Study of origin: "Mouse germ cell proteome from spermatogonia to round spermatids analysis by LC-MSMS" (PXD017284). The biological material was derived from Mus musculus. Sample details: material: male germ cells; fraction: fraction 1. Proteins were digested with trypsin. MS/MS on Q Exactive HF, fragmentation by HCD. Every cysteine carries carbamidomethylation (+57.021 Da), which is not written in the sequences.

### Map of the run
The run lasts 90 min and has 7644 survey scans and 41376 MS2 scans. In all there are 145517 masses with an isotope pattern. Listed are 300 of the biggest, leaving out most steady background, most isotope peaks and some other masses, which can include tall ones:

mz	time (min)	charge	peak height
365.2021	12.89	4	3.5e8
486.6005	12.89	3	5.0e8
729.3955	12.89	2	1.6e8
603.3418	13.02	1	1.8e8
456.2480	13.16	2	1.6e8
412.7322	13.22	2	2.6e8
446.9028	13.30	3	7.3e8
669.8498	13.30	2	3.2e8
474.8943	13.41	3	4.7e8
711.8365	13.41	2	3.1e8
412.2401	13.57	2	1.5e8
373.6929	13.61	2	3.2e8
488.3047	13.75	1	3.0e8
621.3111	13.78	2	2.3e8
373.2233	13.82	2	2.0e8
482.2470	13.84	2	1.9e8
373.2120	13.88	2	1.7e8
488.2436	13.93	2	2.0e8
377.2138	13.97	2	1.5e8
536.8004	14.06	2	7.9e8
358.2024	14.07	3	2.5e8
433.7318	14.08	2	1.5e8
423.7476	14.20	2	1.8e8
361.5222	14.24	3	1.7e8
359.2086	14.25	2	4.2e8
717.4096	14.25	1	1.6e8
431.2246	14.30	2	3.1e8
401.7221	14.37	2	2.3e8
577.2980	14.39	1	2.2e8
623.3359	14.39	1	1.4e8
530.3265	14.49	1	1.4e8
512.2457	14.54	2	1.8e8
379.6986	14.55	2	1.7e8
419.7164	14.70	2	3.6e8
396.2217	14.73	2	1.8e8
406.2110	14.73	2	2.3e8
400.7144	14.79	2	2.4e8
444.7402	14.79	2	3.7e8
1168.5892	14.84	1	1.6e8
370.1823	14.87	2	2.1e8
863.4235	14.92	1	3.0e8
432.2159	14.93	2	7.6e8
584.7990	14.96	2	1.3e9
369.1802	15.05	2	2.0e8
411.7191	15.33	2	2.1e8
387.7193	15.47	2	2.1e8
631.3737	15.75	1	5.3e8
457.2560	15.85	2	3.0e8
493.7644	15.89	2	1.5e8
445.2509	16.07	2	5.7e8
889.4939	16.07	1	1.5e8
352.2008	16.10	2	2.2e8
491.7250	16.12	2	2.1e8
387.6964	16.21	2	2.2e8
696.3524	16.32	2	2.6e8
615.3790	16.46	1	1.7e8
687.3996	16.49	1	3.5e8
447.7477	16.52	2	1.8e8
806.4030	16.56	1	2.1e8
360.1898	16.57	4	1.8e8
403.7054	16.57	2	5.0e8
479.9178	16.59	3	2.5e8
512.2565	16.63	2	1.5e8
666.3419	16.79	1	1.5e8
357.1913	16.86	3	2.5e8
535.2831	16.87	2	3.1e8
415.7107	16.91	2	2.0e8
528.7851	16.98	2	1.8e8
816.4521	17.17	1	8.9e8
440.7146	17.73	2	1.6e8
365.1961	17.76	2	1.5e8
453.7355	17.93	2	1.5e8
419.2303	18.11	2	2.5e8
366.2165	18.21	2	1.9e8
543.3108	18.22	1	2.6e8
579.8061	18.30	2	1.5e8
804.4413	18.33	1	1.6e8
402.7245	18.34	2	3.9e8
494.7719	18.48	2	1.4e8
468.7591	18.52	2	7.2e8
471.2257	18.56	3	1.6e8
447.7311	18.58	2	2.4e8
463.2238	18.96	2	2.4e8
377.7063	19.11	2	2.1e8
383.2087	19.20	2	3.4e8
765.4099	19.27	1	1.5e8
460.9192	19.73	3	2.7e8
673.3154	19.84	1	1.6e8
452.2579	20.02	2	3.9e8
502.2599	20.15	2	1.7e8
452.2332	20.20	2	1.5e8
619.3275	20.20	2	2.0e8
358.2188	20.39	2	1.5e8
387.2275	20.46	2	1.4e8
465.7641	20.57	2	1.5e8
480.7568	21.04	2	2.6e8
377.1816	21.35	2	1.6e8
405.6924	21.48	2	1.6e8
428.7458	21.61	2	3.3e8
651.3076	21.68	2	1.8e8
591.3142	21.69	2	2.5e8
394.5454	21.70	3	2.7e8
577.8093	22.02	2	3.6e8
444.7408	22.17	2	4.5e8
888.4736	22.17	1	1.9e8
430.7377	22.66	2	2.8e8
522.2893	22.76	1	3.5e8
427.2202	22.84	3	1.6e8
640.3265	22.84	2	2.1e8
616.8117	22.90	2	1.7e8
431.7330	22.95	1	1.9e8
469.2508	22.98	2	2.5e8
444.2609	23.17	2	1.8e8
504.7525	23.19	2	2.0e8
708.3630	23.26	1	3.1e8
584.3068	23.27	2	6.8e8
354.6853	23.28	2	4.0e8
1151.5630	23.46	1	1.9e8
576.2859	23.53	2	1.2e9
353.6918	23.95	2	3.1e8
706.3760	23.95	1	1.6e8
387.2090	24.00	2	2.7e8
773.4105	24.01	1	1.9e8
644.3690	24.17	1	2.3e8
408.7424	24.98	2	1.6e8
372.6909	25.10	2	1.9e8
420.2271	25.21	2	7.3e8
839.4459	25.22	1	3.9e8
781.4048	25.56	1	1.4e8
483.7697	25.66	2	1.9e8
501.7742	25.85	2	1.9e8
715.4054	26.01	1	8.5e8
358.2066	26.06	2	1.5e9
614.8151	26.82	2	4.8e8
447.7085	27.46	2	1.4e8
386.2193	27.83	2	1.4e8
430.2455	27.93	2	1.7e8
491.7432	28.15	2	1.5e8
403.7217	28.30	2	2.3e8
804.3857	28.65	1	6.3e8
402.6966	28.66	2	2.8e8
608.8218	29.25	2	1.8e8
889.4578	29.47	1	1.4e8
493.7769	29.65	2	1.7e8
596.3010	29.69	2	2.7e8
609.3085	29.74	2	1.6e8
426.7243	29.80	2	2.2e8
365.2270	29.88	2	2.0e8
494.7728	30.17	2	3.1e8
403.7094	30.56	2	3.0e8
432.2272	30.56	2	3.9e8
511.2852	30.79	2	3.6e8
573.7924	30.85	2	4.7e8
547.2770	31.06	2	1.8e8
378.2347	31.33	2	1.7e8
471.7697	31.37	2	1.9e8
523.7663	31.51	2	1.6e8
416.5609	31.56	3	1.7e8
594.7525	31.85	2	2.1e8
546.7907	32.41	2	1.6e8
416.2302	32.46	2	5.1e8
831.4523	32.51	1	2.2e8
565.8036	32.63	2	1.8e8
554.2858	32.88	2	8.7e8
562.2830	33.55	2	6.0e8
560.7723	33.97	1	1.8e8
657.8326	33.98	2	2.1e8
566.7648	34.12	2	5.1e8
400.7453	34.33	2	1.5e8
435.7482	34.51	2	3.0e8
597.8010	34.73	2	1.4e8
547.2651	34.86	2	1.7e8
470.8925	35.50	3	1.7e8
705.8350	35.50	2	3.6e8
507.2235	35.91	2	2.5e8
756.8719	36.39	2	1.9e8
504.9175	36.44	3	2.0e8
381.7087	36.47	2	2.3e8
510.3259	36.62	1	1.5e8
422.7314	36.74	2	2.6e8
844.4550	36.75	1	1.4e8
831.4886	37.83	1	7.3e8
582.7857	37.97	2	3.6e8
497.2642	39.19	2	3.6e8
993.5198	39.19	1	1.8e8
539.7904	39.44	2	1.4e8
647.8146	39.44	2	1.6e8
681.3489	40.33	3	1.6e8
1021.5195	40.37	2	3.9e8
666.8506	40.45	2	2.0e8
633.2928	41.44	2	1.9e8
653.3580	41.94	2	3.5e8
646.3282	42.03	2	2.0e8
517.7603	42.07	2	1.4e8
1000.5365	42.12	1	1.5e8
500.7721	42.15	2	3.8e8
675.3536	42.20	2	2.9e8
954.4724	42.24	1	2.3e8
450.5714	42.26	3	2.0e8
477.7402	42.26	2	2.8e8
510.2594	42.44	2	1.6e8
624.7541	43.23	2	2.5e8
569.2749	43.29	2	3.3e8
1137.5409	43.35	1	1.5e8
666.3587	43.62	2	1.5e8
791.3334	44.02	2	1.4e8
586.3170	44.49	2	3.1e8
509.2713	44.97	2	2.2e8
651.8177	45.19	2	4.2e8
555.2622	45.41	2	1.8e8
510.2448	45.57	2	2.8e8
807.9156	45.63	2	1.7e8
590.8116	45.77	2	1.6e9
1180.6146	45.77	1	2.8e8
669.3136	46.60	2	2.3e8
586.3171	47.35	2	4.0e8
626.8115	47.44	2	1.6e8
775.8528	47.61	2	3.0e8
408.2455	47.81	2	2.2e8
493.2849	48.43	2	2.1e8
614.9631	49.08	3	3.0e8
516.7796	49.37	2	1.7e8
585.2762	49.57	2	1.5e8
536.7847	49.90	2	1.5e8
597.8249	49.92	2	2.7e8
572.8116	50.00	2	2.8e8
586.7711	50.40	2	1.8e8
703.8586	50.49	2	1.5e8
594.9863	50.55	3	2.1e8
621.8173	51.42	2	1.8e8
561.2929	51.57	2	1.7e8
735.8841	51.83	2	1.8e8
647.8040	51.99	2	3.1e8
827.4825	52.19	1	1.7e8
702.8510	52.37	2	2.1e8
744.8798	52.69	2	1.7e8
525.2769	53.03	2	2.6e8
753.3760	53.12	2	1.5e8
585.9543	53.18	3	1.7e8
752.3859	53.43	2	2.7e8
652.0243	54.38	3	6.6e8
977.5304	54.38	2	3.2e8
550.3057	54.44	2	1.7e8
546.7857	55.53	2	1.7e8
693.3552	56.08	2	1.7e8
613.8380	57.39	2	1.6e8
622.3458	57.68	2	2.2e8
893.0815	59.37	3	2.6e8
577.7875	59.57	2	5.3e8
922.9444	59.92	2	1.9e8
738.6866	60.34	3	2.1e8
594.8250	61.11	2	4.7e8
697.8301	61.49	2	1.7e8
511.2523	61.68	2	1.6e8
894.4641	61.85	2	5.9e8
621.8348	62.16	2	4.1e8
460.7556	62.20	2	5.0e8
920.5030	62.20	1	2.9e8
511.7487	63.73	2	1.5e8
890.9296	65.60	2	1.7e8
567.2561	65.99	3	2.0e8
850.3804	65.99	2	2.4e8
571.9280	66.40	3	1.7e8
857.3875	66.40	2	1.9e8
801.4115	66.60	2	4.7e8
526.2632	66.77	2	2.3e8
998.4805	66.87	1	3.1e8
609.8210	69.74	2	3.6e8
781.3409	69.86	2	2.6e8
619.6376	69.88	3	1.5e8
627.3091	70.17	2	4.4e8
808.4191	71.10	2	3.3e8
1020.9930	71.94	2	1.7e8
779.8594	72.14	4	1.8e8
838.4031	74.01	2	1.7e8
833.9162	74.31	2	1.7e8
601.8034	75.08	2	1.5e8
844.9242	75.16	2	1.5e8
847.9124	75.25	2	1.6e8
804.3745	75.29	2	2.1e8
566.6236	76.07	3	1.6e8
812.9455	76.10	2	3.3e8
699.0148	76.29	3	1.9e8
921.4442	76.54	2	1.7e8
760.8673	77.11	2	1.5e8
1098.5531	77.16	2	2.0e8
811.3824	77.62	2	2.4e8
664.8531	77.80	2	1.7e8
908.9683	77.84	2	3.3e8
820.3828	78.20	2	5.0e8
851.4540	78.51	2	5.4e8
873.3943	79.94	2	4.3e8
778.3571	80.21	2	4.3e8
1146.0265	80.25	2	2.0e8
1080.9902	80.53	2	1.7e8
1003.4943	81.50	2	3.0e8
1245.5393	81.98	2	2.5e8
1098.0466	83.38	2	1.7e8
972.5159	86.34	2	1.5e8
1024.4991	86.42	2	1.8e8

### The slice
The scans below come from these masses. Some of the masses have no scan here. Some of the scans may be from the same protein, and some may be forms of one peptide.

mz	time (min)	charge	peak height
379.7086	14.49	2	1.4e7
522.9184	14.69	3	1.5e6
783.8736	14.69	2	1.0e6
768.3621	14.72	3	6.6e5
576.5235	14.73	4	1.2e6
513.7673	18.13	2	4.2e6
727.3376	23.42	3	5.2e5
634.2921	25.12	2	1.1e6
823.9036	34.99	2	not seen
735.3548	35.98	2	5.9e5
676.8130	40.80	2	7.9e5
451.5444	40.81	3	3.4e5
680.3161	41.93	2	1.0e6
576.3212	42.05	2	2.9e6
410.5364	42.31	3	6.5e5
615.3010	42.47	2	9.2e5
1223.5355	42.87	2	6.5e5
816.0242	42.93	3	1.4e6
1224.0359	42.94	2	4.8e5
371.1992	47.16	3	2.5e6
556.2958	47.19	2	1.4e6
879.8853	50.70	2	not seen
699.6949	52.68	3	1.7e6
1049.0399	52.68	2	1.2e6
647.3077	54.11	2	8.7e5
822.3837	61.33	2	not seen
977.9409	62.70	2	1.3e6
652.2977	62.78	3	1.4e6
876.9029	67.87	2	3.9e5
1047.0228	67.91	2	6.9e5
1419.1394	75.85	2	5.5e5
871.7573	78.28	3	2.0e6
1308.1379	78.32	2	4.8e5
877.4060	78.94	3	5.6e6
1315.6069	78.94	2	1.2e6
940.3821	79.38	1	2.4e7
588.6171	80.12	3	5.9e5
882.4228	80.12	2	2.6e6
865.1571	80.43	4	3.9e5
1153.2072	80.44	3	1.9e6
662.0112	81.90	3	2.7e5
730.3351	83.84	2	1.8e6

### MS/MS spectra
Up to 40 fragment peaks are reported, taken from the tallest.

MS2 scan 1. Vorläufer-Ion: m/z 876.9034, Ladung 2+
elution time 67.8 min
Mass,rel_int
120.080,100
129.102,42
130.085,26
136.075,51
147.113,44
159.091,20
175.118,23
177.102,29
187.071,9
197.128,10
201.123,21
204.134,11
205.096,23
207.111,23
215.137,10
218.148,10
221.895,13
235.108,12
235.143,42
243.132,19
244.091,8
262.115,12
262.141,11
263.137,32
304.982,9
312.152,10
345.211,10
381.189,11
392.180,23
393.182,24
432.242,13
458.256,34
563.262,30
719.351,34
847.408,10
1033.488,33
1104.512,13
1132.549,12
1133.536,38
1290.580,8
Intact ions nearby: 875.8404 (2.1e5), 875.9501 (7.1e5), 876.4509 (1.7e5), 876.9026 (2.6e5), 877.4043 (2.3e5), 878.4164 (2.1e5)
ID: FSLDGEAWQGVSEEAK
How sure: 99%
Source protein: Ribosomal protein S6 kinase alpha-4 (Rps6ka4, Q9Z2B9)
Peak assignments:
ion	m/z
immonium F	120.080
y1-H2O	129.102
y1-NH3	130.085
y1	147.113
immonium W	159.091
internal-GE	187.071
y2-NH3	201.123
a2	207.111
y2	218.148
b2	235.108
y5	563.262
y7	719.351
y8	847.408
y9	1033.488
y10	1104.512
y12	1290.580

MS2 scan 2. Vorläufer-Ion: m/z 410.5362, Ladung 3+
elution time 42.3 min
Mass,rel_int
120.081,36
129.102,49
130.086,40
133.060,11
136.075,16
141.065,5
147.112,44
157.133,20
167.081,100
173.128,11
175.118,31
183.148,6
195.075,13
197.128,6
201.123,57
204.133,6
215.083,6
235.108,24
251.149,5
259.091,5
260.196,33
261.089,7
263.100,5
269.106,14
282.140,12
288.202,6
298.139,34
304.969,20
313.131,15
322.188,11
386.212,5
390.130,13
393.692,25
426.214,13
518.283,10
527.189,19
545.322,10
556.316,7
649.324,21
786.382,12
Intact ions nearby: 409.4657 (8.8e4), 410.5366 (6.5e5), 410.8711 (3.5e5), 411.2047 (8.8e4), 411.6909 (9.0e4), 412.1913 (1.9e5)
ID: QMAIHMEELK
How sure: 99%
Source protein: Golgb1 protein (Golgb1, B2RWW2)
Peak assignments:
ion	m/z
y1-H2O	129.102
y1-NH3	130.086
y1	147.112
y2	260.196
b5-H2O^2	282.140
b3-H2O	313.131
internal-AIH	322.188
internal-MEE	390.130
y6^2	393.692
b4-H2O	426.214
y4	518.283
internal-HMEE	527.189
y5	649.324
y6	786.382

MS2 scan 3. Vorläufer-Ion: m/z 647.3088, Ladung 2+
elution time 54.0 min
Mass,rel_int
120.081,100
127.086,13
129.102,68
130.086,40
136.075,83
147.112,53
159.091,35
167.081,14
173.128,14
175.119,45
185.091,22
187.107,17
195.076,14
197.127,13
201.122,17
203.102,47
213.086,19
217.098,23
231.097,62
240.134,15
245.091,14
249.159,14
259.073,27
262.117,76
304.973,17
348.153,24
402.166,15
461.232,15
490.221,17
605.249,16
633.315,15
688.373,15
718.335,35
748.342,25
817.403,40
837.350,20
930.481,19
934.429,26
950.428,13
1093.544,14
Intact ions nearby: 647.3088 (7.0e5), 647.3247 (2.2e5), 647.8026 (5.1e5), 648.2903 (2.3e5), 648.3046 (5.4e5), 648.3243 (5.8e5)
ID: TELLNVCMDAK
How sure: 90%
Source protein: Folate receptor alpha (Folr1, P35846)
Peak assignments:
ion	m/z
y1-H2O	129.102
y1-NH3	130.086
y1	147.112
y2-NH3	201.122
a2	203.102
b2-H2O	213.086
b2	231.097
y7	837.350
y8	950.428

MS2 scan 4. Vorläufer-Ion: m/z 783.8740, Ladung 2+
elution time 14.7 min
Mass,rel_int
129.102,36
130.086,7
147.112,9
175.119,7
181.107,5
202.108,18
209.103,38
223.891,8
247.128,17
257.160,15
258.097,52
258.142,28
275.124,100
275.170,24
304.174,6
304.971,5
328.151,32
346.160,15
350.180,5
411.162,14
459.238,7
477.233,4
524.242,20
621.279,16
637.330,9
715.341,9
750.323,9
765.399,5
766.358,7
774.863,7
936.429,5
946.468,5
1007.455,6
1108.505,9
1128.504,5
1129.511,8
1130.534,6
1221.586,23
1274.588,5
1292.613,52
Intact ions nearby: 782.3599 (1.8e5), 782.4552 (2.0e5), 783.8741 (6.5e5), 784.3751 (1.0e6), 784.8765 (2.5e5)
ID: HHALTASVEGSSDQK
How sure: 99%
Source protein: UDP-N-acetylglucosamine transferase subunit ALG13 (Alg13, Q9D8C3)
Peak assignments:
ion	m/z
y1-H2O	129.102
y1-NH3	130.086
y1	147.112
internal-HA-CO	181.107
internal-HA	209.103
a2	247.128
y2-H2O	257.160
y2-NH3	258.142
b2	275.124
y2	275.170
b3-H2O	328.151
b3	346.160
b4	459.238
y4	477.233
y6	621.279
y14^2	715.341
y7	750.323
prec-H2O^2	774.863
y9	936.429
b9	946.468
y10	1007.455
y11	1108.505
y12	1221.586
y13	1292.613

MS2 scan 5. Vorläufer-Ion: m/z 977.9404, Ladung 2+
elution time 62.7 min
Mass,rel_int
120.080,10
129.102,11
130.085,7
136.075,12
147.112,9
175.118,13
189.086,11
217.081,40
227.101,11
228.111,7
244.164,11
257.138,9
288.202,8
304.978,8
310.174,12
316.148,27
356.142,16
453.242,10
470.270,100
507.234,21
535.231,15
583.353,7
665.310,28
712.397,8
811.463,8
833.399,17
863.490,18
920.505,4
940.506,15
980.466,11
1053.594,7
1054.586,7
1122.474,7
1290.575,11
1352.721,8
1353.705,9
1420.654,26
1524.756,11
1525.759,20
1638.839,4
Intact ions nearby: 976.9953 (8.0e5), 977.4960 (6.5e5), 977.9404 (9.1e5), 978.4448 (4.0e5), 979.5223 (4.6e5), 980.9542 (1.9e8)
ID: YSFHPVEDFPAPEEYK
How sure: 90%
Source protein: WAS/WASL-interacting protein family member 2 (Wipf2, Q6PEV3)
Peak assignments:
ion	m/z
immonium F	120.080
y1-H2O	129.102
y1-NH3	130.085
immonium Y	136.075
y1	147.112
y2	310.174
internal-PEE	356.142
a4	507.234
b4	535.231
y5	665.310
y7	833.399
y8	980.466
b9	1122.474
b11	1290.575
y12	1420.654

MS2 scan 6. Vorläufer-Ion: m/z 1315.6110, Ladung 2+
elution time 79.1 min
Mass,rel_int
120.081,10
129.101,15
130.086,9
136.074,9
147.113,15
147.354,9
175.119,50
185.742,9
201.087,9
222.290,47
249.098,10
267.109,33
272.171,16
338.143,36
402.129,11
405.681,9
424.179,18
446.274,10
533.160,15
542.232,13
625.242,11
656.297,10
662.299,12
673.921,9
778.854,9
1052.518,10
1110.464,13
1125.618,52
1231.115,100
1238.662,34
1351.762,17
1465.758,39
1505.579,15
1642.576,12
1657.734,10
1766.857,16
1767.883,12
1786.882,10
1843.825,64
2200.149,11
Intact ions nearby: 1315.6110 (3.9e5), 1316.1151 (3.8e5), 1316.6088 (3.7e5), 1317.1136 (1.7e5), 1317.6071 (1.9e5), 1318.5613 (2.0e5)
ID: DDGNMPDVPSHPQDPLGPSLDWLK
How sure: 90%
Source protein: NADH dehydrogenase [ubiquinone] 1 alpha subcomplex subunit 3 (Ndufa3, Q9CQ91)
Peak assignments:
ion	m/z
y1-H2O	129.101
y1-NH3	130.086
y1	147.113
b4	402.129
y3	446.274
b5	533.160
y10	1125.618
y13	1465.758
b14	1505.579
y16	1786.882

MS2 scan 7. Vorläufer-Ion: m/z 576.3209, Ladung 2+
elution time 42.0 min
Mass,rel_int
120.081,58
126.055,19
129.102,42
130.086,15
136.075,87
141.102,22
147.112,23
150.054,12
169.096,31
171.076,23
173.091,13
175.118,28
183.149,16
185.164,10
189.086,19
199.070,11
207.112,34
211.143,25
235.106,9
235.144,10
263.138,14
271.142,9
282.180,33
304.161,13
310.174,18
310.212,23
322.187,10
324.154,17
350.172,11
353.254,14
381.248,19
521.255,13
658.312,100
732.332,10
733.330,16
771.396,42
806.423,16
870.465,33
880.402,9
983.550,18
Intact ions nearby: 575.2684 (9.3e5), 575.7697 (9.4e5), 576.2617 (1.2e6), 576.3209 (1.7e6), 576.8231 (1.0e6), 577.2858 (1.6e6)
ID: APLVLPAGEER
How sure: 99%
Source protein: Reproductive homeobox 7B (Rhox7b, A6PW38)
Peak assignments:
ion	m/z
a2	141.102
b2	169.096
y1	175.118
b3	282.180
y2	304.161
internal-PLV	310.212
a4	353.254
b4	381.248
y6	658.312
y7	771.396
y8	870.465
y9	983.550

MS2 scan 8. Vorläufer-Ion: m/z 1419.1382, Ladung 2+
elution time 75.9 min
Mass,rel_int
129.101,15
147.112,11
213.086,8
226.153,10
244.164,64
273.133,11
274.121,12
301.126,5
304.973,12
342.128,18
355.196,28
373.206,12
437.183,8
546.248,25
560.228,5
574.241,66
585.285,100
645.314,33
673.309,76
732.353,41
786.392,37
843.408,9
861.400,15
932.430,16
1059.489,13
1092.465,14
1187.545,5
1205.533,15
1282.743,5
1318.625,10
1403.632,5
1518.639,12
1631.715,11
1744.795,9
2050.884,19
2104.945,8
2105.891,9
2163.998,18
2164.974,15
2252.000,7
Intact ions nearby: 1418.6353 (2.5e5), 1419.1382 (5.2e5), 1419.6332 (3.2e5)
ID: LCYHVLGTDQSEDILCAEFPDEPK as its M+1 isotope
How sure: 99%
Source protein: Prolyl endopeptidase (Prep, Q9QUR6)
Peak assignments:
ion	m/z
y1-H2O	129.101
y1	147.112
internal-PD	213.086
y2-H2O	226.153
y2	244.164
internal-YH-CO	273.133
b2	274.121
internal-YH	301.126
internal-PDE	342.128
y3-H2O	355.196
y3	373.206
b3	437.183
a4	546.248
internal-CYHV	560.228
b4	574.241
y5	585.285
a5	645.314
b5	673.309
y6	732.353
b6	786.392
b7	843.408
y7	861.400
y8	932.430
b9	1059.489
y9	1092.465
b10	1187.545
y10	1205.533
y11	1318.625
b12	1403.632
b13	1518.639
b14	1631.715
y18	2050.884
b19	2252.000

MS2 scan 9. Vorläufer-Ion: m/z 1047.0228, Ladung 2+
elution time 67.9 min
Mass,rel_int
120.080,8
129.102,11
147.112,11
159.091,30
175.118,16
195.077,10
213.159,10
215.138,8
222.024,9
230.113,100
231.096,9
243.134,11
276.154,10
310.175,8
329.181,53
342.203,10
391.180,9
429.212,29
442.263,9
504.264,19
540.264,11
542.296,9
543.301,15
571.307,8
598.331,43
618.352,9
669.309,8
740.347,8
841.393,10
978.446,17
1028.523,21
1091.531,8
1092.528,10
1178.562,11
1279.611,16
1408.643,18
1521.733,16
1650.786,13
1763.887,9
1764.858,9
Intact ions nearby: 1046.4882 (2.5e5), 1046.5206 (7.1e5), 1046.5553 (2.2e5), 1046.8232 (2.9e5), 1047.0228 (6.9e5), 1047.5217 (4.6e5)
ID: TQVLELETSLHTAEETYK as its M+1 isotope
How sure: 99%
Source protein: Golgb1 protein (Golgb1, B2RWW2)
Peak assignments:
ion	m/z
y1-H2O	129.102
y1	147.112
internal-VL	213.159
internal-LE-CO	215.138
b2	230.113
internal-ET	231.096
internal-LE	243.134
y2	310.175
b3	329.181
internal-VLE	342.203
b4	442.263
y4	540.264
b5	571.307
y5	669.309
y6	740.347
y7	841.393
y8	978.446
y9	1091.531
y9 13C	1092.528
y10	1178.562
y11	1279.611
y12	1408.643
y13	1521.733
y14	1650.786
y15	1763.887
b16-H2O	1764.858

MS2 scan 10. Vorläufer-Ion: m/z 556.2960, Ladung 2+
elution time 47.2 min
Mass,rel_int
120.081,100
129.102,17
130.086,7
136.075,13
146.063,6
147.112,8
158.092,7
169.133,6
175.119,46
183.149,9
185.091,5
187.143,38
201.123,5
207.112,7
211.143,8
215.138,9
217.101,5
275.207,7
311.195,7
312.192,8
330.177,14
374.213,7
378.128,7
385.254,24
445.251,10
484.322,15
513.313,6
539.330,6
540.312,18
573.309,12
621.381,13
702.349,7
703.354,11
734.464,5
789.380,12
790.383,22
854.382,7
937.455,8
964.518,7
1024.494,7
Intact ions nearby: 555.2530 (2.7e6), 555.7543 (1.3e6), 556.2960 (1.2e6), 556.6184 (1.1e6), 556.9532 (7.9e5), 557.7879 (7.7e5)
ID: FN[+0.9840]DIHVPIR
How sure: 98%
Source protein: Sister chromatid cohesion protein PDS5 homolog B (Pds5b, Q4VA53)
Peak assignments:
ion	m/z
immonium F	120.081
y1-NH3	158.092
y1	175.119
internal-PI-CO	183.149
internal-PI	211.143
y5^2	311.195
b3	378.128
y3	385.254
y4	484.322
y5	621.381
y6	734.464
y8	964.518

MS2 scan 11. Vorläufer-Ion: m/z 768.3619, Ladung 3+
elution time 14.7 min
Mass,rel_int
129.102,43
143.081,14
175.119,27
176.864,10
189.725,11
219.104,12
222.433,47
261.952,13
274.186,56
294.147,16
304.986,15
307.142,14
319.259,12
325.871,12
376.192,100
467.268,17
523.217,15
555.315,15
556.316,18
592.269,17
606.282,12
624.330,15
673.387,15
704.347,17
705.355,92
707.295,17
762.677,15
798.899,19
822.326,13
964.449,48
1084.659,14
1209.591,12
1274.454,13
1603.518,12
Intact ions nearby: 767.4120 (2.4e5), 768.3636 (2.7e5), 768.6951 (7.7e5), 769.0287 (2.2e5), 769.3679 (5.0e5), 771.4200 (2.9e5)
ID: AAAPRPPGSAASGRPHDDTDSNR
How sure: 90%
Source protein: WAS/WASL-interacting protein family member 2 (Wipf2, Q6PEV3)
Peak assignments:
ion	m/z
b2	143.081
y1	175.119
y3	376.192
b5	467.268
y5	592.269
b14^2	624.330
y6	707.295
b17^2	798.899
y7	822.326
b20^2	964.449

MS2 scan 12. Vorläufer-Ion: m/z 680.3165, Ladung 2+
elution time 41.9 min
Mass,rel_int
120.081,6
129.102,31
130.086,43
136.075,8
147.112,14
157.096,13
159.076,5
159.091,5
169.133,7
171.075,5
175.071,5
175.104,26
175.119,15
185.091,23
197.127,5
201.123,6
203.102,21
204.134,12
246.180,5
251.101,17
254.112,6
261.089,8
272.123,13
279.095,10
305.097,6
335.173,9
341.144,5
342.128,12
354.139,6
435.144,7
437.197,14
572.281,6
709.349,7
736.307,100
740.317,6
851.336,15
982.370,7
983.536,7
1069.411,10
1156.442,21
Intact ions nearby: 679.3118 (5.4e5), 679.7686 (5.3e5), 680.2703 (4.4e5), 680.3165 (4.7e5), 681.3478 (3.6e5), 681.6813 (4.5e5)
ID: TDHASEVWVMGK
How sure: 99%
Source protein: Purine nucleoside phosphorylase LACC1 (Lacc1, Q8BZT9)
Peak assignments:
ion	m/z
y1-H2O	129.102
y1-NH3	130.086
y1	147.112
immonium W	159.091
y2	204.134
y3	335.173
b3	354.139
y10^2	572.281
b7	740.317

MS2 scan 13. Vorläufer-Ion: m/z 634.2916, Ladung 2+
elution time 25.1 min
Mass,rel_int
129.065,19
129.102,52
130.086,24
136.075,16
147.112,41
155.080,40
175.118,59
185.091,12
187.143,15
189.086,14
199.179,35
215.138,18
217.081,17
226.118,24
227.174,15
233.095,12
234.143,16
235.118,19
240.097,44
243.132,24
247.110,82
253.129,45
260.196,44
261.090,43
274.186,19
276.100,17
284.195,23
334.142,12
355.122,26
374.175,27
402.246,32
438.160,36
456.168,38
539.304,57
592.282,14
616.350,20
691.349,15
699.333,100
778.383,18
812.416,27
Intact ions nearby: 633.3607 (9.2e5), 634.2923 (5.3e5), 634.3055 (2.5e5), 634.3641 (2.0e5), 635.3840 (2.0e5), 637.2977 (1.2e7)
ID: [-17.0265]-QQDTLCHQVR
How sure: 99%
Source protein: Polyamine-modulated factor 1 (Pmf1, Q9CPV5)
Peak assignments:
ion	m/z
y1	175.118
b2	240.097
y2	274.186
b3	355.122
y3	402.246
b4-H2O	438.160
b4	456.168
y4	539.304
y5	699.333
y6	812.416

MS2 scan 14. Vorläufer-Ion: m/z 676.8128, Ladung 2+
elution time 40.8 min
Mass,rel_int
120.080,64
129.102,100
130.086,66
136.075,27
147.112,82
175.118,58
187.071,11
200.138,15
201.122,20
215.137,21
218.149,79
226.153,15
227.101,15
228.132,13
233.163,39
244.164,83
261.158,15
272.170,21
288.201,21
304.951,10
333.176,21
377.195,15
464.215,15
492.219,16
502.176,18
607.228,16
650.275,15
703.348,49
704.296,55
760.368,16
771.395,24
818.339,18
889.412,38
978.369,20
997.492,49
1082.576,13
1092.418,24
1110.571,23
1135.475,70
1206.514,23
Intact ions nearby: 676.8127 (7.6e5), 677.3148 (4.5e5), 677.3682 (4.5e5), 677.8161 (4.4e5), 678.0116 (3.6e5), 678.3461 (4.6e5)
ID: RGGGFLDGEMDAK
How sure: 99%
Source protein: CREB-regulated transcription coactivator 2 (Crtc2, Q3U182)
Peak assignments:
ion	m/z
immonium F	120.080
y1-H2O	129.102
y1-NH3	130.086
y1	147.112
internal-GE	187.071
y2-H2O	200.138
y2-NH3	201.122
y2	218.149
y3	333.176
y4	464.215
y6	650.275
b7	703.348
b8	760.368
b9	889.412
b11	1135.475
b12	1206.514
Another precursor seems to contribute: IFNCNPDDMAR (2+), giving y1 175.118, b2 261.158, y3 377.195, y4 492.219, y6 704.296, y7 818.339, y8 978.369, y9 1092.418

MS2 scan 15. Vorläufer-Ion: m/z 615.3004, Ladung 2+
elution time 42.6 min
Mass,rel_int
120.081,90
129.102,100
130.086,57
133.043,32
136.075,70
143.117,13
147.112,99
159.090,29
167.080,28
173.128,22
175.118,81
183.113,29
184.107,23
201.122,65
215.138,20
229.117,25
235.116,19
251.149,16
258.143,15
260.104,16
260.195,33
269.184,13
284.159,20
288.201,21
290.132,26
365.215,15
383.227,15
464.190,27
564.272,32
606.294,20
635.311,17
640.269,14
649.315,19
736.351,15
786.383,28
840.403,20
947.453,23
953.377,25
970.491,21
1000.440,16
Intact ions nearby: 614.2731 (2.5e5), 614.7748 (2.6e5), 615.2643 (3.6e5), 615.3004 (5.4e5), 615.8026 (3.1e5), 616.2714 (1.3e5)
The same neutral mass as scan 2, at another charge and at about the same time. The peaks in common include that scan's y1, y2, y5 and y6.
ID: QMAIHMEELK
How sure: 99%
Source protein: Golgb1 protein (Golgb1, B2RWW2)
Peak assignments:
ion	m/z
y1-H2O	129.102
y1-NH3	130.086
y1	147.112
b2	260.104
y2	260.195
prec-H2O^2	606.294
y5	649.315
y6	786.383
b8-NH3	953.377
y8	970.491

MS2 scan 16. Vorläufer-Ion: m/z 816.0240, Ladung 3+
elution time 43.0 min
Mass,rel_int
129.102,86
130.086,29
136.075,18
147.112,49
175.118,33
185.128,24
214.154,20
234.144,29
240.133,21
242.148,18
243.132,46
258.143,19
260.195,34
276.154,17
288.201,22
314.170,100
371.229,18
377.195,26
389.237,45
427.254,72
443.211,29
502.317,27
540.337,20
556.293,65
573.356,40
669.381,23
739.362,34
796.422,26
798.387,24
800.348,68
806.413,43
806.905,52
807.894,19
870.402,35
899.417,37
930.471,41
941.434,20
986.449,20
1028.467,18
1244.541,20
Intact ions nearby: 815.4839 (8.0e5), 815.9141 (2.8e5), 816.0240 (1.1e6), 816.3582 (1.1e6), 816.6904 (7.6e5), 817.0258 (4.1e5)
ID: TSGRDPADVSSETDSAMTSSMVSK
How sure: 90%
Source protein: Beclin 1-associated autophagy-related key regulator (Atg14, Q8CDJ3)
Peak assignments:
ion	m/z
y1-H2O	129.102
y1-NH3	130.086
y1	147.112
y2	234.144
y7	739.362
b8	800.348
y8	870.402
b9	899.417
y9	941.434
b10	986.449
y10	1028.467
y12	1244.541

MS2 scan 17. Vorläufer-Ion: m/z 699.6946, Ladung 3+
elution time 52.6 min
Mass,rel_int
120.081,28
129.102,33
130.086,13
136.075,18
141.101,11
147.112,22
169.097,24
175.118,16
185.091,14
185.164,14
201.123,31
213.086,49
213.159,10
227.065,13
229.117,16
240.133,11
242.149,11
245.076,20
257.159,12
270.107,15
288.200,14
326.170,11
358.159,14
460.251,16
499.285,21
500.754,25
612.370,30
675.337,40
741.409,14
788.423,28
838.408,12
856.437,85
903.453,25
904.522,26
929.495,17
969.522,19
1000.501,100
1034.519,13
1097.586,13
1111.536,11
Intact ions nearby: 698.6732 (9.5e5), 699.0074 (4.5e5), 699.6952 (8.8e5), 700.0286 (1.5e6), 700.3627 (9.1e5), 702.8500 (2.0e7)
ID: KQELIEDLQPDISQNAQK
How sure: 99%
Source protein: Protein Hook homolog 1 (Hook1, Q8BIL5)
Peak assignments:
ion	m/z
b2-H2O^2	120.081
y1-H2O	129.102
y1-NH3	130.086
y1	147.112
b3-NH3^2	185.091
internal-IS	201.123
internal-PD	213.086
internal-ED-H2O	227.065
internal-DL	229.117
b2-NH3	240.133
internal-LQ	242.149
internal-ED	245.076
b2	257.159
internal-PDI	326.170
internal-IED	358.159
y4	460.251
b4	499.285
y9^2	500.754
b5	612.370
y6	675.337
b6	741.409
y7	788.423
b7	856.437
y8	903.453
b8	969.522
y9	1000.501
b9	1097.586
y10-NH3	1111.536

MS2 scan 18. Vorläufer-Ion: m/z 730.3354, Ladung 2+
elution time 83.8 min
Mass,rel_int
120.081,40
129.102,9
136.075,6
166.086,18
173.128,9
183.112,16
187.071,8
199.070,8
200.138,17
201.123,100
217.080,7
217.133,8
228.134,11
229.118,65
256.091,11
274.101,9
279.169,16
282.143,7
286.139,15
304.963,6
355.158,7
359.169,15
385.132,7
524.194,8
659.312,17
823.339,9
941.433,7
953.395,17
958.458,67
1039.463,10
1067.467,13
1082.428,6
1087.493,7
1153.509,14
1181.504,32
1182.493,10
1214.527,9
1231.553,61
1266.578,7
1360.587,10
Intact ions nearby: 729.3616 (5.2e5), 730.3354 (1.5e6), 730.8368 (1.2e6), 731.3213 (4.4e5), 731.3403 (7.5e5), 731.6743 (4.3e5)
ID: no confident match

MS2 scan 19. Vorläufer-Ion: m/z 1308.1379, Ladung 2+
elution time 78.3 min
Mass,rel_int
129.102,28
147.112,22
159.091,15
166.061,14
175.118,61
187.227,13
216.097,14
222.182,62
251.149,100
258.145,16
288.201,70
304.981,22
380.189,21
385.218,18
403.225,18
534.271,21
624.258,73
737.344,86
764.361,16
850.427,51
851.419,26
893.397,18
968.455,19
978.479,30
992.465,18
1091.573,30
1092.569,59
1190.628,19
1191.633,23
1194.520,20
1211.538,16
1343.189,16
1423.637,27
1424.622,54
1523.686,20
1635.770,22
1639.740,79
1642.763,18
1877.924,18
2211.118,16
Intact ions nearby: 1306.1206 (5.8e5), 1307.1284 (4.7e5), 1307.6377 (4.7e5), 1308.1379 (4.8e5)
ID: LHEDELLQLVTQSDVETEMQQK as its M+2 isotope
How sure: 98%
Source protein: Golgb1 protein (Golgb1, B2RWW2)
Peak assignments:
ion	m/z
y1-H2O	129.102
y1	147.112
internal-QS	216.097
b2	251.149
y2-NH3	258.145
b3	380.189
y3-H2O	385.218
y3	403.225
y4	534.271
b5	624.258
b6	737.344
y6	764.361
b7	850.427
y7	893.397
b8	978.479
y8	992.465
b9	1091.573
b9 13C	1092.569
b10	1190.628
b10 13C	1191.633
y10	1194.520
y12	1423.637
y14	1635.770

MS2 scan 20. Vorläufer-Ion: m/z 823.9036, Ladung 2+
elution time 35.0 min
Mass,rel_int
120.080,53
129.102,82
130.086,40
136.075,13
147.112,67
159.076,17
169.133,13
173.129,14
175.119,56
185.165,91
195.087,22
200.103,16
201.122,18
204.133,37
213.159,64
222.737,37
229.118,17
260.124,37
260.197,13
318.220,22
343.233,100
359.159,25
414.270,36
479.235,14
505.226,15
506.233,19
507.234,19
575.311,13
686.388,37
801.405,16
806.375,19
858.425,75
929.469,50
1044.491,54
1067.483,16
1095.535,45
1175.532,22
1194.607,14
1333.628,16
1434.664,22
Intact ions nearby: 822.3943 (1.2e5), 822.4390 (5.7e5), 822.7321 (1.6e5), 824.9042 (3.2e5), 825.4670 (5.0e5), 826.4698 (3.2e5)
ID: LVTGTMDAGN[+0.9840]GGSAAPVK
How sure: 98%
Source protein: Golgb1 protein (Golgb1, B2RWW2)
Peak assignments:
ion	m/z
y1-H2O	129.102
y1-NH3	130.086
y1	147.112
internal-TG	159.076
internal-VT-CO	173.129
a2	185.165
internal-VT	201.122
b2	213.159
internal-TGT	260.124
y3	343.233
y4	414.270
y8	686.388
y9	801.405
y10	858.425
y11	929.469
y12	1044.491
y13	1175.532
y16	1434.664

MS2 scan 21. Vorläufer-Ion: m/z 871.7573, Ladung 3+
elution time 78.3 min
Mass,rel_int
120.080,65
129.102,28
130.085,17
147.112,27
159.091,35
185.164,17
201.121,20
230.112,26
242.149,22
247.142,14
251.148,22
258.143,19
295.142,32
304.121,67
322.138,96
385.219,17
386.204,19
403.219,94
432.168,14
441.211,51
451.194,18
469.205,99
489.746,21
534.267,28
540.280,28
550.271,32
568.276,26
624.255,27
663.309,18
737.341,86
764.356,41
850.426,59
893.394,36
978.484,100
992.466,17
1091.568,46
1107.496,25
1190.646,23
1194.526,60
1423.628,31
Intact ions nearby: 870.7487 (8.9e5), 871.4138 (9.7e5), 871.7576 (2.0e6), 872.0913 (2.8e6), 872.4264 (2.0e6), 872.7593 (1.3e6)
ID: LHEDELLQLVTQSDVETEMQQK
How sure: 99%
Source protein: Golgb1 protein (Golgb1, B2RWW2)
Peak assignments:
ion	m/z
y1-H2O	129.102
y1-NH3	130.085
y1	147.112
internal-VT	201.121
internal-TQ	230.112
internal-LQ	242.149
b2	251.148
y2-NH3	258.143
y3-H2O	385.219
y3-NH3	386.204
internal-TQSD	432.168
b8^2	489.746
y4	534.267
b5	624.255
y5	663.309
b6	737.341
y6	764.356
b7	850.426
y7	893.394
b8	978.484
y8	992.466
b9	1091.568
y9	1107.496
b10	1190.646
y10	1194.526
y12	1423.628

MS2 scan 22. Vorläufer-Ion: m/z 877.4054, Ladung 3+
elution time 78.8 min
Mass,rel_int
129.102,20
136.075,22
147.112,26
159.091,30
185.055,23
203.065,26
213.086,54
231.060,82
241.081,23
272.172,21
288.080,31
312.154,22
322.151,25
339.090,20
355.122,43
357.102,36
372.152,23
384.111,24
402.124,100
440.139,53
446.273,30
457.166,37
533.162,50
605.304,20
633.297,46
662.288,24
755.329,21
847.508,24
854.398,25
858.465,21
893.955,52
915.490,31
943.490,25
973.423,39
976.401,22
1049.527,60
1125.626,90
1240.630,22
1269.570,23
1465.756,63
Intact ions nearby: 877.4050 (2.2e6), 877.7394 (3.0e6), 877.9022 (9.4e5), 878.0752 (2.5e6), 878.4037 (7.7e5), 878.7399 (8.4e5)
The same neutral mass as scan 6, at another charge and at about the same time. Recurring here: scan 6's b4, b5, y1, y3, y10 and y13.
ID: DDGNMPDVPSHPQDPLGPSLDWLK
How sure: 99%
Source protein: NADH dehydrogenase [ubiquinone] 1 alpha subcomplex subunit 3 (Ndufa3, Q9CQ91)
Peak assignments:
ion	m/z
y1-H2O	129.102
y1	147.112
immonium W	159.091
a2	203.065
internal-PD	213.086
b2	231.060
b3	288.080
internal-PDV	312.154
internal-PSH	322.151
b4-H2O	384.111
b4	402.124
y3	446.273
b5	533.162
internal-PDVPSH	633.297
internal-PSHPQD	662.288
y7	858.465
y16^2	893.955
y8	915.490
y17^2	943.490
y19^2	1049.527
y10	1125.626
y13	1465.756

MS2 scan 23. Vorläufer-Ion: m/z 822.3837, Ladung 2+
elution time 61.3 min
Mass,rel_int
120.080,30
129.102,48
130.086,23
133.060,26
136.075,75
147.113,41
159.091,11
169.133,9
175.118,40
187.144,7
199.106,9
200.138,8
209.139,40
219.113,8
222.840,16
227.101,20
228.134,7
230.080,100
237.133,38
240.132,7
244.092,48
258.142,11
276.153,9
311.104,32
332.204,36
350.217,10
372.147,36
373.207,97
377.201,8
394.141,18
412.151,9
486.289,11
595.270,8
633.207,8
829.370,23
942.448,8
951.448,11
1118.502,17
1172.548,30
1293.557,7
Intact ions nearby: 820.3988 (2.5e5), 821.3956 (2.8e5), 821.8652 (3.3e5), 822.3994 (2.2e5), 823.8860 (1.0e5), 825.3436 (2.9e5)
ID: DQQVTELSFSMTEK as its M+1 isotope
How sure: 99%
Source protein: Golgb1 protein (Golgb1, B2RWW2)
Peak assignments:
ion	m/z
immonium F	120.080
y1-H2O	129.102
y1-NH3	130.086
y1	147.113
b2	244.092
y2-H2O	258.142
y2	276.153
b3	372.147
y3	377.201
y5	595.270
y7	829.370
y8	942.448
b10-NH3	1118.502
y10	1172.548

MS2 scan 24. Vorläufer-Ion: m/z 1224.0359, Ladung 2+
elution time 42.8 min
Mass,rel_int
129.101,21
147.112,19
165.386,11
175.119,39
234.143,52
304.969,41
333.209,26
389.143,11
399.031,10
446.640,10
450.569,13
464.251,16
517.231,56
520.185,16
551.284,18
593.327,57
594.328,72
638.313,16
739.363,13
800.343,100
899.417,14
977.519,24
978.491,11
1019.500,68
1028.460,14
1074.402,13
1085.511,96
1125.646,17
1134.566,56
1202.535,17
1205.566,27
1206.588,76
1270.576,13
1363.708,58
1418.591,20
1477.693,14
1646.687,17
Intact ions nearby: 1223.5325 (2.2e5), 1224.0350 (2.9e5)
ID: TSGRDPADVSSETDSAMTSSMVSK as its M+1 isotope
How sure: 99%
Source protein: Beclin 1-associated autophagy-related key regulator (Atg14, Q8CDJ3)
Peak assignments:
ion	m/z
y1-H2O	129.101
y1	147.112
y2	234.143
y3	333.209
y4	464.251
b5	517.231
y5	551.284
y6	638.313
y7	739.363
b8	800.343
b9	899.417
y10	1028.460
b12	1202.535
b14	1418.591
y16	1646.687

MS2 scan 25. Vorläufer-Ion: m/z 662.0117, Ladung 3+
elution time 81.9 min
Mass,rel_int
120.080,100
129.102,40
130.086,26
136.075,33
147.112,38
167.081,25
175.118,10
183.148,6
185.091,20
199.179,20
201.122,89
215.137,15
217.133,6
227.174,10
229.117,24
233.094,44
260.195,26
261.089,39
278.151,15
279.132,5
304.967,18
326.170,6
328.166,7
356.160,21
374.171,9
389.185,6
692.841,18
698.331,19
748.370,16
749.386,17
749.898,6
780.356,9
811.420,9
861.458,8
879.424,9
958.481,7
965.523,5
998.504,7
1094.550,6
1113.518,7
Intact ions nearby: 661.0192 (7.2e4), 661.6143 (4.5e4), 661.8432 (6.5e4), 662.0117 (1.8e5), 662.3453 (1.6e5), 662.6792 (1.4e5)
ID: EMLLLTGLDHITEEELK
How sure: 99%
Source protein: Interferon-inducible protein AIM2 (Aim2, Q91VJ1)
Peak assignments:
ion	m/z
y1-H2O	129.102
y1-NH3	130.086
y1	147.112
a2	233.094
y2	260.195
b2	261.089
b3-H2O	356.160
b3	374.171
y12^2	692.841
y6	748.370
y13^2	749.386
y7	861.458
y8	998.504
y9	1113.518

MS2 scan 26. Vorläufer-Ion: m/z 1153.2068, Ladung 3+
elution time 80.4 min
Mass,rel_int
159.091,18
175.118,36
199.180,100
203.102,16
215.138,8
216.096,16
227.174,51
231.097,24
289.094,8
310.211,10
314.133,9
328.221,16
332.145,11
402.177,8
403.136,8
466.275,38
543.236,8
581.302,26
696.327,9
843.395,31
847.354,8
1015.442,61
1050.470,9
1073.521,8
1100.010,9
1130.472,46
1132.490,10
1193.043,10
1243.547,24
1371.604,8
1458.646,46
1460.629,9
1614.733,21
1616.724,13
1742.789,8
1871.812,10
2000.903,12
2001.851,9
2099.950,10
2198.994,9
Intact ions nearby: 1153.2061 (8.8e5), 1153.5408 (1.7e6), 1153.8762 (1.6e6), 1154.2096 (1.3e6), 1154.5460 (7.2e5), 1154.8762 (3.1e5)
ID: LITETNCQLWVVEEQGVSQIDGDFDDYKR
How sure: 99%
Source protein: ATP-binding cassette sub-family F member 1 (Abcf1, Q6P542)
Peak assignments:
ion	m/z
immonium W	159.091
y1	175.118
a2	199.180
internal-TE-CO	203.102
internal-IT	215.138
internal-TN	216.096
b2	227.174
internal-TE	231.097
internal-CQ	289.094
b3-H2O	310.211
internal-TET-H2O	314.133
b3	328.221
internal-TET	332.145
internal-CQL	402.177
internal-NCQ	403.136
y3	466.275
y4	581.302
y5	696.327
y6	843.395
y8	1015.442
y18^2	1050.470
b9	1073.521
y19^2	1100.010
y9	1130.472
y20^2	1193.043
y10	1243.547
y11	1371.604
y12	1458.646
y14	1614.733
y15	1742.789
y16	1871.812
y17	2000.903
y18	2099.950
y19	2198.994

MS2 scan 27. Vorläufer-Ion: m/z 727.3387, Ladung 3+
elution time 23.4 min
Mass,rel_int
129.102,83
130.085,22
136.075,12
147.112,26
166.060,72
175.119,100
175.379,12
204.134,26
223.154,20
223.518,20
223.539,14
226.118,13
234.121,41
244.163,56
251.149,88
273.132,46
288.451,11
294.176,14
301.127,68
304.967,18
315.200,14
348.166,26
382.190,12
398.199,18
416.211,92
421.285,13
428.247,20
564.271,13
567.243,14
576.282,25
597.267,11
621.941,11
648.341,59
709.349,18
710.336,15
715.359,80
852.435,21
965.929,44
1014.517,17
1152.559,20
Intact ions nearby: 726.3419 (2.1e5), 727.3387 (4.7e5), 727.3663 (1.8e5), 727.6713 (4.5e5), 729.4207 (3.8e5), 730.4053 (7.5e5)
ID: no confident match

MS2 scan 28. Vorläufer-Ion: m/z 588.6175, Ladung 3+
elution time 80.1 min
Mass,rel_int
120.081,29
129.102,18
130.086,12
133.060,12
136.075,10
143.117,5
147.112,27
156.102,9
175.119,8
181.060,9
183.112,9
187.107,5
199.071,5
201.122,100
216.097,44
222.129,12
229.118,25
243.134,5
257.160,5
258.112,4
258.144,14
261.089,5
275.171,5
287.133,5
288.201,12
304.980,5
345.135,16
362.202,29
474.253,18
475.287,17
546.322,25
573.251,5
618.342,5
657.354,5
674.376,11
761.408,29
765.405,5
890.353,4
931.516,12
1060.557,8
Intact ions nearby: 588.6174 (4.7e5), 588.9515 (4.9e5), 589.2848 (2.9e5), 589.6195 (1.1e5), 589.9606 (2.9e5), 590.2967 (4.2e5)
ID: DISQEMEGLSQALSQK
How sure: 99%
Source protein: Golgb1 protein (Golgb1, B2RWW2)
Peak assignments:
ion	m/z
y1-H2O	129.102
y1-NH3	130.086
y1	147.112
a2	201.122
internal-SQ	216.097
b2	229.118
y2-H2O	257.160
y2-NH3	258.144
internal-EM	261.089
y2	275.171
internal-SQA	287.133
y3	362.202
y4	475.287
y5	546.322
b5	573.251
y6-NH3	657.354
y6	674.376
y7	761.408
b8	890.353
y9	931.516
y10	1060.557

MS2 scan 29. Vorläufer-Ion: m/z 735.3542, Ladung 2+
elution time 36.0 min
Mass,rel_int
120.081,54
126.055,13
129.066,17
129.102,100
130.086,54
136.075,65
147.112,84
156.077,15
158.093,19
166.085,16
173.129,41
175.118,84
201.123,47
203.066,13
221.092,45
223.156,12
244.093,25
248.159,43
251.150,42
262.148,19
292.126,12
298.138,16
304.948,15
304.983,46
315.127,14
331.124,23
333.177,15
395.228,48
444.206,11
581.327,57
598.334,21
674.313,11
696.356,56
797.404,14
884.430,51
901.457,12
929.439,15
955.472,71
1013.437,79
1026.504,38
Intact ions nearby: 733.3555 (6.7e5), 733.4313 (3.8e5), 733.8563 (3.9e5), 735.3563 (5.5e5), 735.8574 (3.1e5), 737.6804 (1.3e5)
ID: LSDQAASTN[+0.9840]SVFTK
How sure: 99%
Source protein: Tax1-binding protein 1 homolog (Tax1bp1, Q3UKC1)
Peak assignments:
ion	m/z
immonium F	120.081
y1-H2O	129.102
y1-NH3	130.086
y1	147.112
a2	173.129
b2	201.123
internal-SD	203.066
internal-DQ	244.093
y2	248.159
b3-H2O	298.138
internal-DQA	315.127
internal-SDQ	331.124
y3	395.228
b4	444.206
y5	581.327
y6	696.356
y7	797.404
y8	884.430
y9	955.472
y10	1026.504

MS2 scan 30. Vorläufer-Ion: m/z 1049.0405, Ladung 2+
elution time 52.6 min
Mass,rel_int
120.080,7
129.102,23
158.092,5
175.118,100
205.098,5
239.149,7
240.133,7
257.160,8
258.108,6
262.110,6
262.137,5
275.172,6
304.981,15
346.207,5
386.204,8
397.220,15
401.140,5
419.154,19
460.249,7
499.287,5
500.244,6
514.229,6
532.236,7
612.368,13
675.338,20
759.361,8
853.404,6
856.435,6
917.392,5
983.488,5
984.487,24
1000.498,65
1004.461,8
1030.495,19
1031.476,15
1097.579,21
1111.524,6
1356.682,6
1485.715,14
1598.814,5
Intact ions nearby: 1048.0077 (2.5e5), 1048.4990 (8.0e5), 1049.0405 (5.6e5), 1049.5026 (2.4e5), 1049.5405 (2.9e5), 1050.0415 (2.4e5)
The same neutral mass as scan 17, at another charge and at about the same time. Recurring here: scan 17's b2, b4, b5, b7, b9, y4, y6 and y9.
ID: KQELIEDLQPDISQNAQK
How sure: 99%
Source protein: Protein Hook homolog 1 (Hook1, Q8BIL5)
Peak assignments:
ion	m/z
y1-H2O	129.102
b2-H2O	239.149
b2-NH3	240.133
b2	257.160
internal-QE	258.108
y2	275.172
y3	346.207
b3	386.204
y4	460.249
b4	499.287
b5	612.368
y6	675.338
b7	856.435
y9-NH3	983.488
y9	1000.498
b9	1097.579
y10-NH3	1111.524
y12	1356.682
y13	1485.715
y14	1598.814

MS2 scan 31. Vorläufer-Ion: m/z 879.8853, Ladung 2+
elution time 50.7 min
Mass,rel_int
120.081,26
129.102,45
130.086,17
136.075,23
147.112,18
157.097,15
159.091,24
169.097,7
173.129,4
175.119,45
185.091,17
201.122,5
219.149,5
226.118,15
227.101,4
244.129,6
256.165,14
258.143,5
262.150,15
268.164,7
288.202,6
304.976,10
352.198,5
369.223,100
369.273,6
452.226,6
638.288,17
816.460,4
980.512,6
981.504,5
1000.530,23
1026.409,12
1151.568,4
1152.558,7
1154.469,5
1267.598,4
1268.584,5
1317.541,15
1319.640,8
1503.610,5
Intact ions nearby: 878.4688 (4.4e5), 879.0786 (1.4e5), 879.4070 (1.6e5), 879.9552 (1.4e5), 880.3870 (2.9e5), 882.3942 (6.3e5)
ID: GVVWYQGESN[+0.9840]ADYNR
How sure: 95%
Source protein: Sialate O-acetylesterase (Siae, P70665)
Peak assignments:
ion	m/z
a2	129.102
immonium Y	136.075
b2	157.097
immonium W	159.091
y1	175.119
b3	256.165
y3	452.226
y5	638.288
y9	1026.409
y10	1154.469
y11	1317.541
y12	1503.610

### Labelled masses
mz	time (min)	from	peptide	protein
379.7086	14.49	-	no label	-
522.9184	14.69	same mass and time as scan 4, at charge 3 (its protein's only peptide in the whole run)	HHALTASVEGSSDQK	Alg13 (rests on one peptide)
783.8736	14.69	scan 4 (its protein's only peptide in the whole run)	HHALTASVEGSSDQK	Alg13 (rests on one peptide)
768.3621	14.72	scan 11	AAAPRPPGSAASGRPHDDTDSNR	Wipf2
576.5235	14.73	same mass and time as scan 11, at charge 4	AAAPRPPGSAASGRPHDDTDSNR	Wipf2
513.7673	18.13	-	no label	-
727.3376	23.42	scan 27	no label	-
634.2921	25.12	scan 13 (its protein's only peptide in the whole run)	[-17.0265]-QQDTLCHQVR	Pmf1 (rests on one peptide)
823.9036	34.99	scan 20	LVTGTMDAGN[+0.9840]GGSAAPVK	Golgb1
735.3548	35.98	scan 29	LSDQAASTN[+0.9840]SVFTK	Tax1bp1
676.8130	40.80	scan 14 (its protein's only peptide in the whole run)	RGGGFLDGEMDAK	Crtc2 (rests on one peptide)
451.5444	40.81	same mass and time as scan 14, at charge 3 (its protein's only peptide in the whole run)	RGGGFLDGEMDAK	Crtc2 (rests on one peptide)
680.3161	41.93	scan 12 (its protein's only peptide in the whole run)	TDHASEVWVMGK	Lacc1 (rests on one peptide)
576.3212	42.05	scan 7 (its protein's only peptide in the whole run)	APLVLPAGEER	Rhox7b (rests on one peptide)
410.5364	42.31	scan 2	QMAIHMEELK	Golgb1
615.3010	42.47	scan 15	QMAIHMEELK	Golgb1
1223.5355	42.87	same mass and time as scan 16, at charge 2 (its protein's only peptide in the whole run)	TSGRDPADVSSETDSAMTSSMVSK	Atg14 (rests on one peptide)
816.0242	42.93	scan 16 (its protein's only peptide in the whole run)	TSGRDPADVSSETDSAMTSSMVSK	Atg14 (rests on one peptide)
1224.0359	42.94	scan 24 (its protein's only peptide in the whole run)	TSGRDPADVSSETDSAMTSSMVSK as its M+1 isotope	Atg14 (rests on one peptide)
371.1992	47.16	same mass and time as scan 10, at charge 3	FN[+0.9840]DIHVPIR	Pds5b
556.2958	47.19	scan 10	FN[+0.9840]DIHVPIR	Pds5b
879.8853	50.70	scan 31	GVVWYQGESN[+0.9840]ADYNR	Siae
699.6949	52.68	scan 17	KQELIEDLQPDISQNAQK	Hook1
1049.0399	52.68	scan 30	KQELIEDLQPDISQNAQK	Hook1
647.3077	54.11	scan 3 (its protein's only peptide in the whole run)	TELLNVCMDAK	Folr1 (rests on one peptide)
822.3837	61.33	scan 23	DQQVTELSFSMTEK as its M+1 isotope	Golgb1
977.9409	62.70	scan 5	YSFHPVEDFPAPEEYK	Wipf2
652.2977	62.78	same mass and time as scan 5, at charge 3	YSFHPVEDFPAPEEYK	Wipf2
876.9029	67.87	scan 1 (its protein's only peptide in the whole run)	FSLDGEAWQGVSEEAK	Rps6ka4 (rests on one peptide)
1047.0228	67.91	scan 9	TQVLELETSLHTAEETYK as its M+1 isotope	Golgb1
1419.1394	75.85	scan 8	LCYHVLGTDQSEDILCAEFPDEPK as its M+1 isotope	Prep
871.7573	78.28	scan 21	LHEDELLQLVTQSDVETEMQQK	Golgb1
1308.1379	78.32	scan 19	LHEDELLQLVTQSDVETEMQQK as its M+2 isotope	Golgb1
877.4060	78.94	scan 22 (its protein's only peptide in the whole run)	DDGNMPDVPSHPQDPLGPSLDWLK	Ndufa3 (rests on one peptide)
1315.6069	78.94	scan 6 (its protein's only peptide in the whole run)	DDGNMPDVPSHPQDPLGPSLDWLK	Ndufa3 (rests on one peptide)
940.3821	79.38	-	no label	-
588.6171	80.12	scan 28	DISQEMEGLSQALSQK	Golgb1
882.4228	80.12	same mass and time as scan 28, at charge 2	DISQEMEGLSQALSQK	Golgb1
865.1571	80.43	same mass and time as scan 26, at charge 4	LITETNCQLWVVEEQGVSQIDGDFDDYKR	Abcf1
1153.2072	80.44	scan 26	LITETNCQLWVVEEQGVSQIDGDFDDYKR	Abcf1
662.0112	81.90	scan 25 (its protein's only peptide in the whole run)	EMLLLTGLDHITEEELK	Aim2 (rests on one peptide)
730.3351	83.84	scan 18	no label	-

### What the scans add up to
- Scans 2, 9, 15, 19, 20, 21, 23 and 28: 6 peptides of Golgb1 protein (Golgb1, B2RWW2). These scans cover residues 240-261, 692-709, 857-872, 901-914, 1119-1136 and 2230-2239 of its 3238 residues.
- Scans 5 and 11: 2 peptides of WAS/WASL-interacting protein family member 2 (Wipf2, Q6PEV3). These scans cover residues 120-142 and 400-415 of its 440 residues.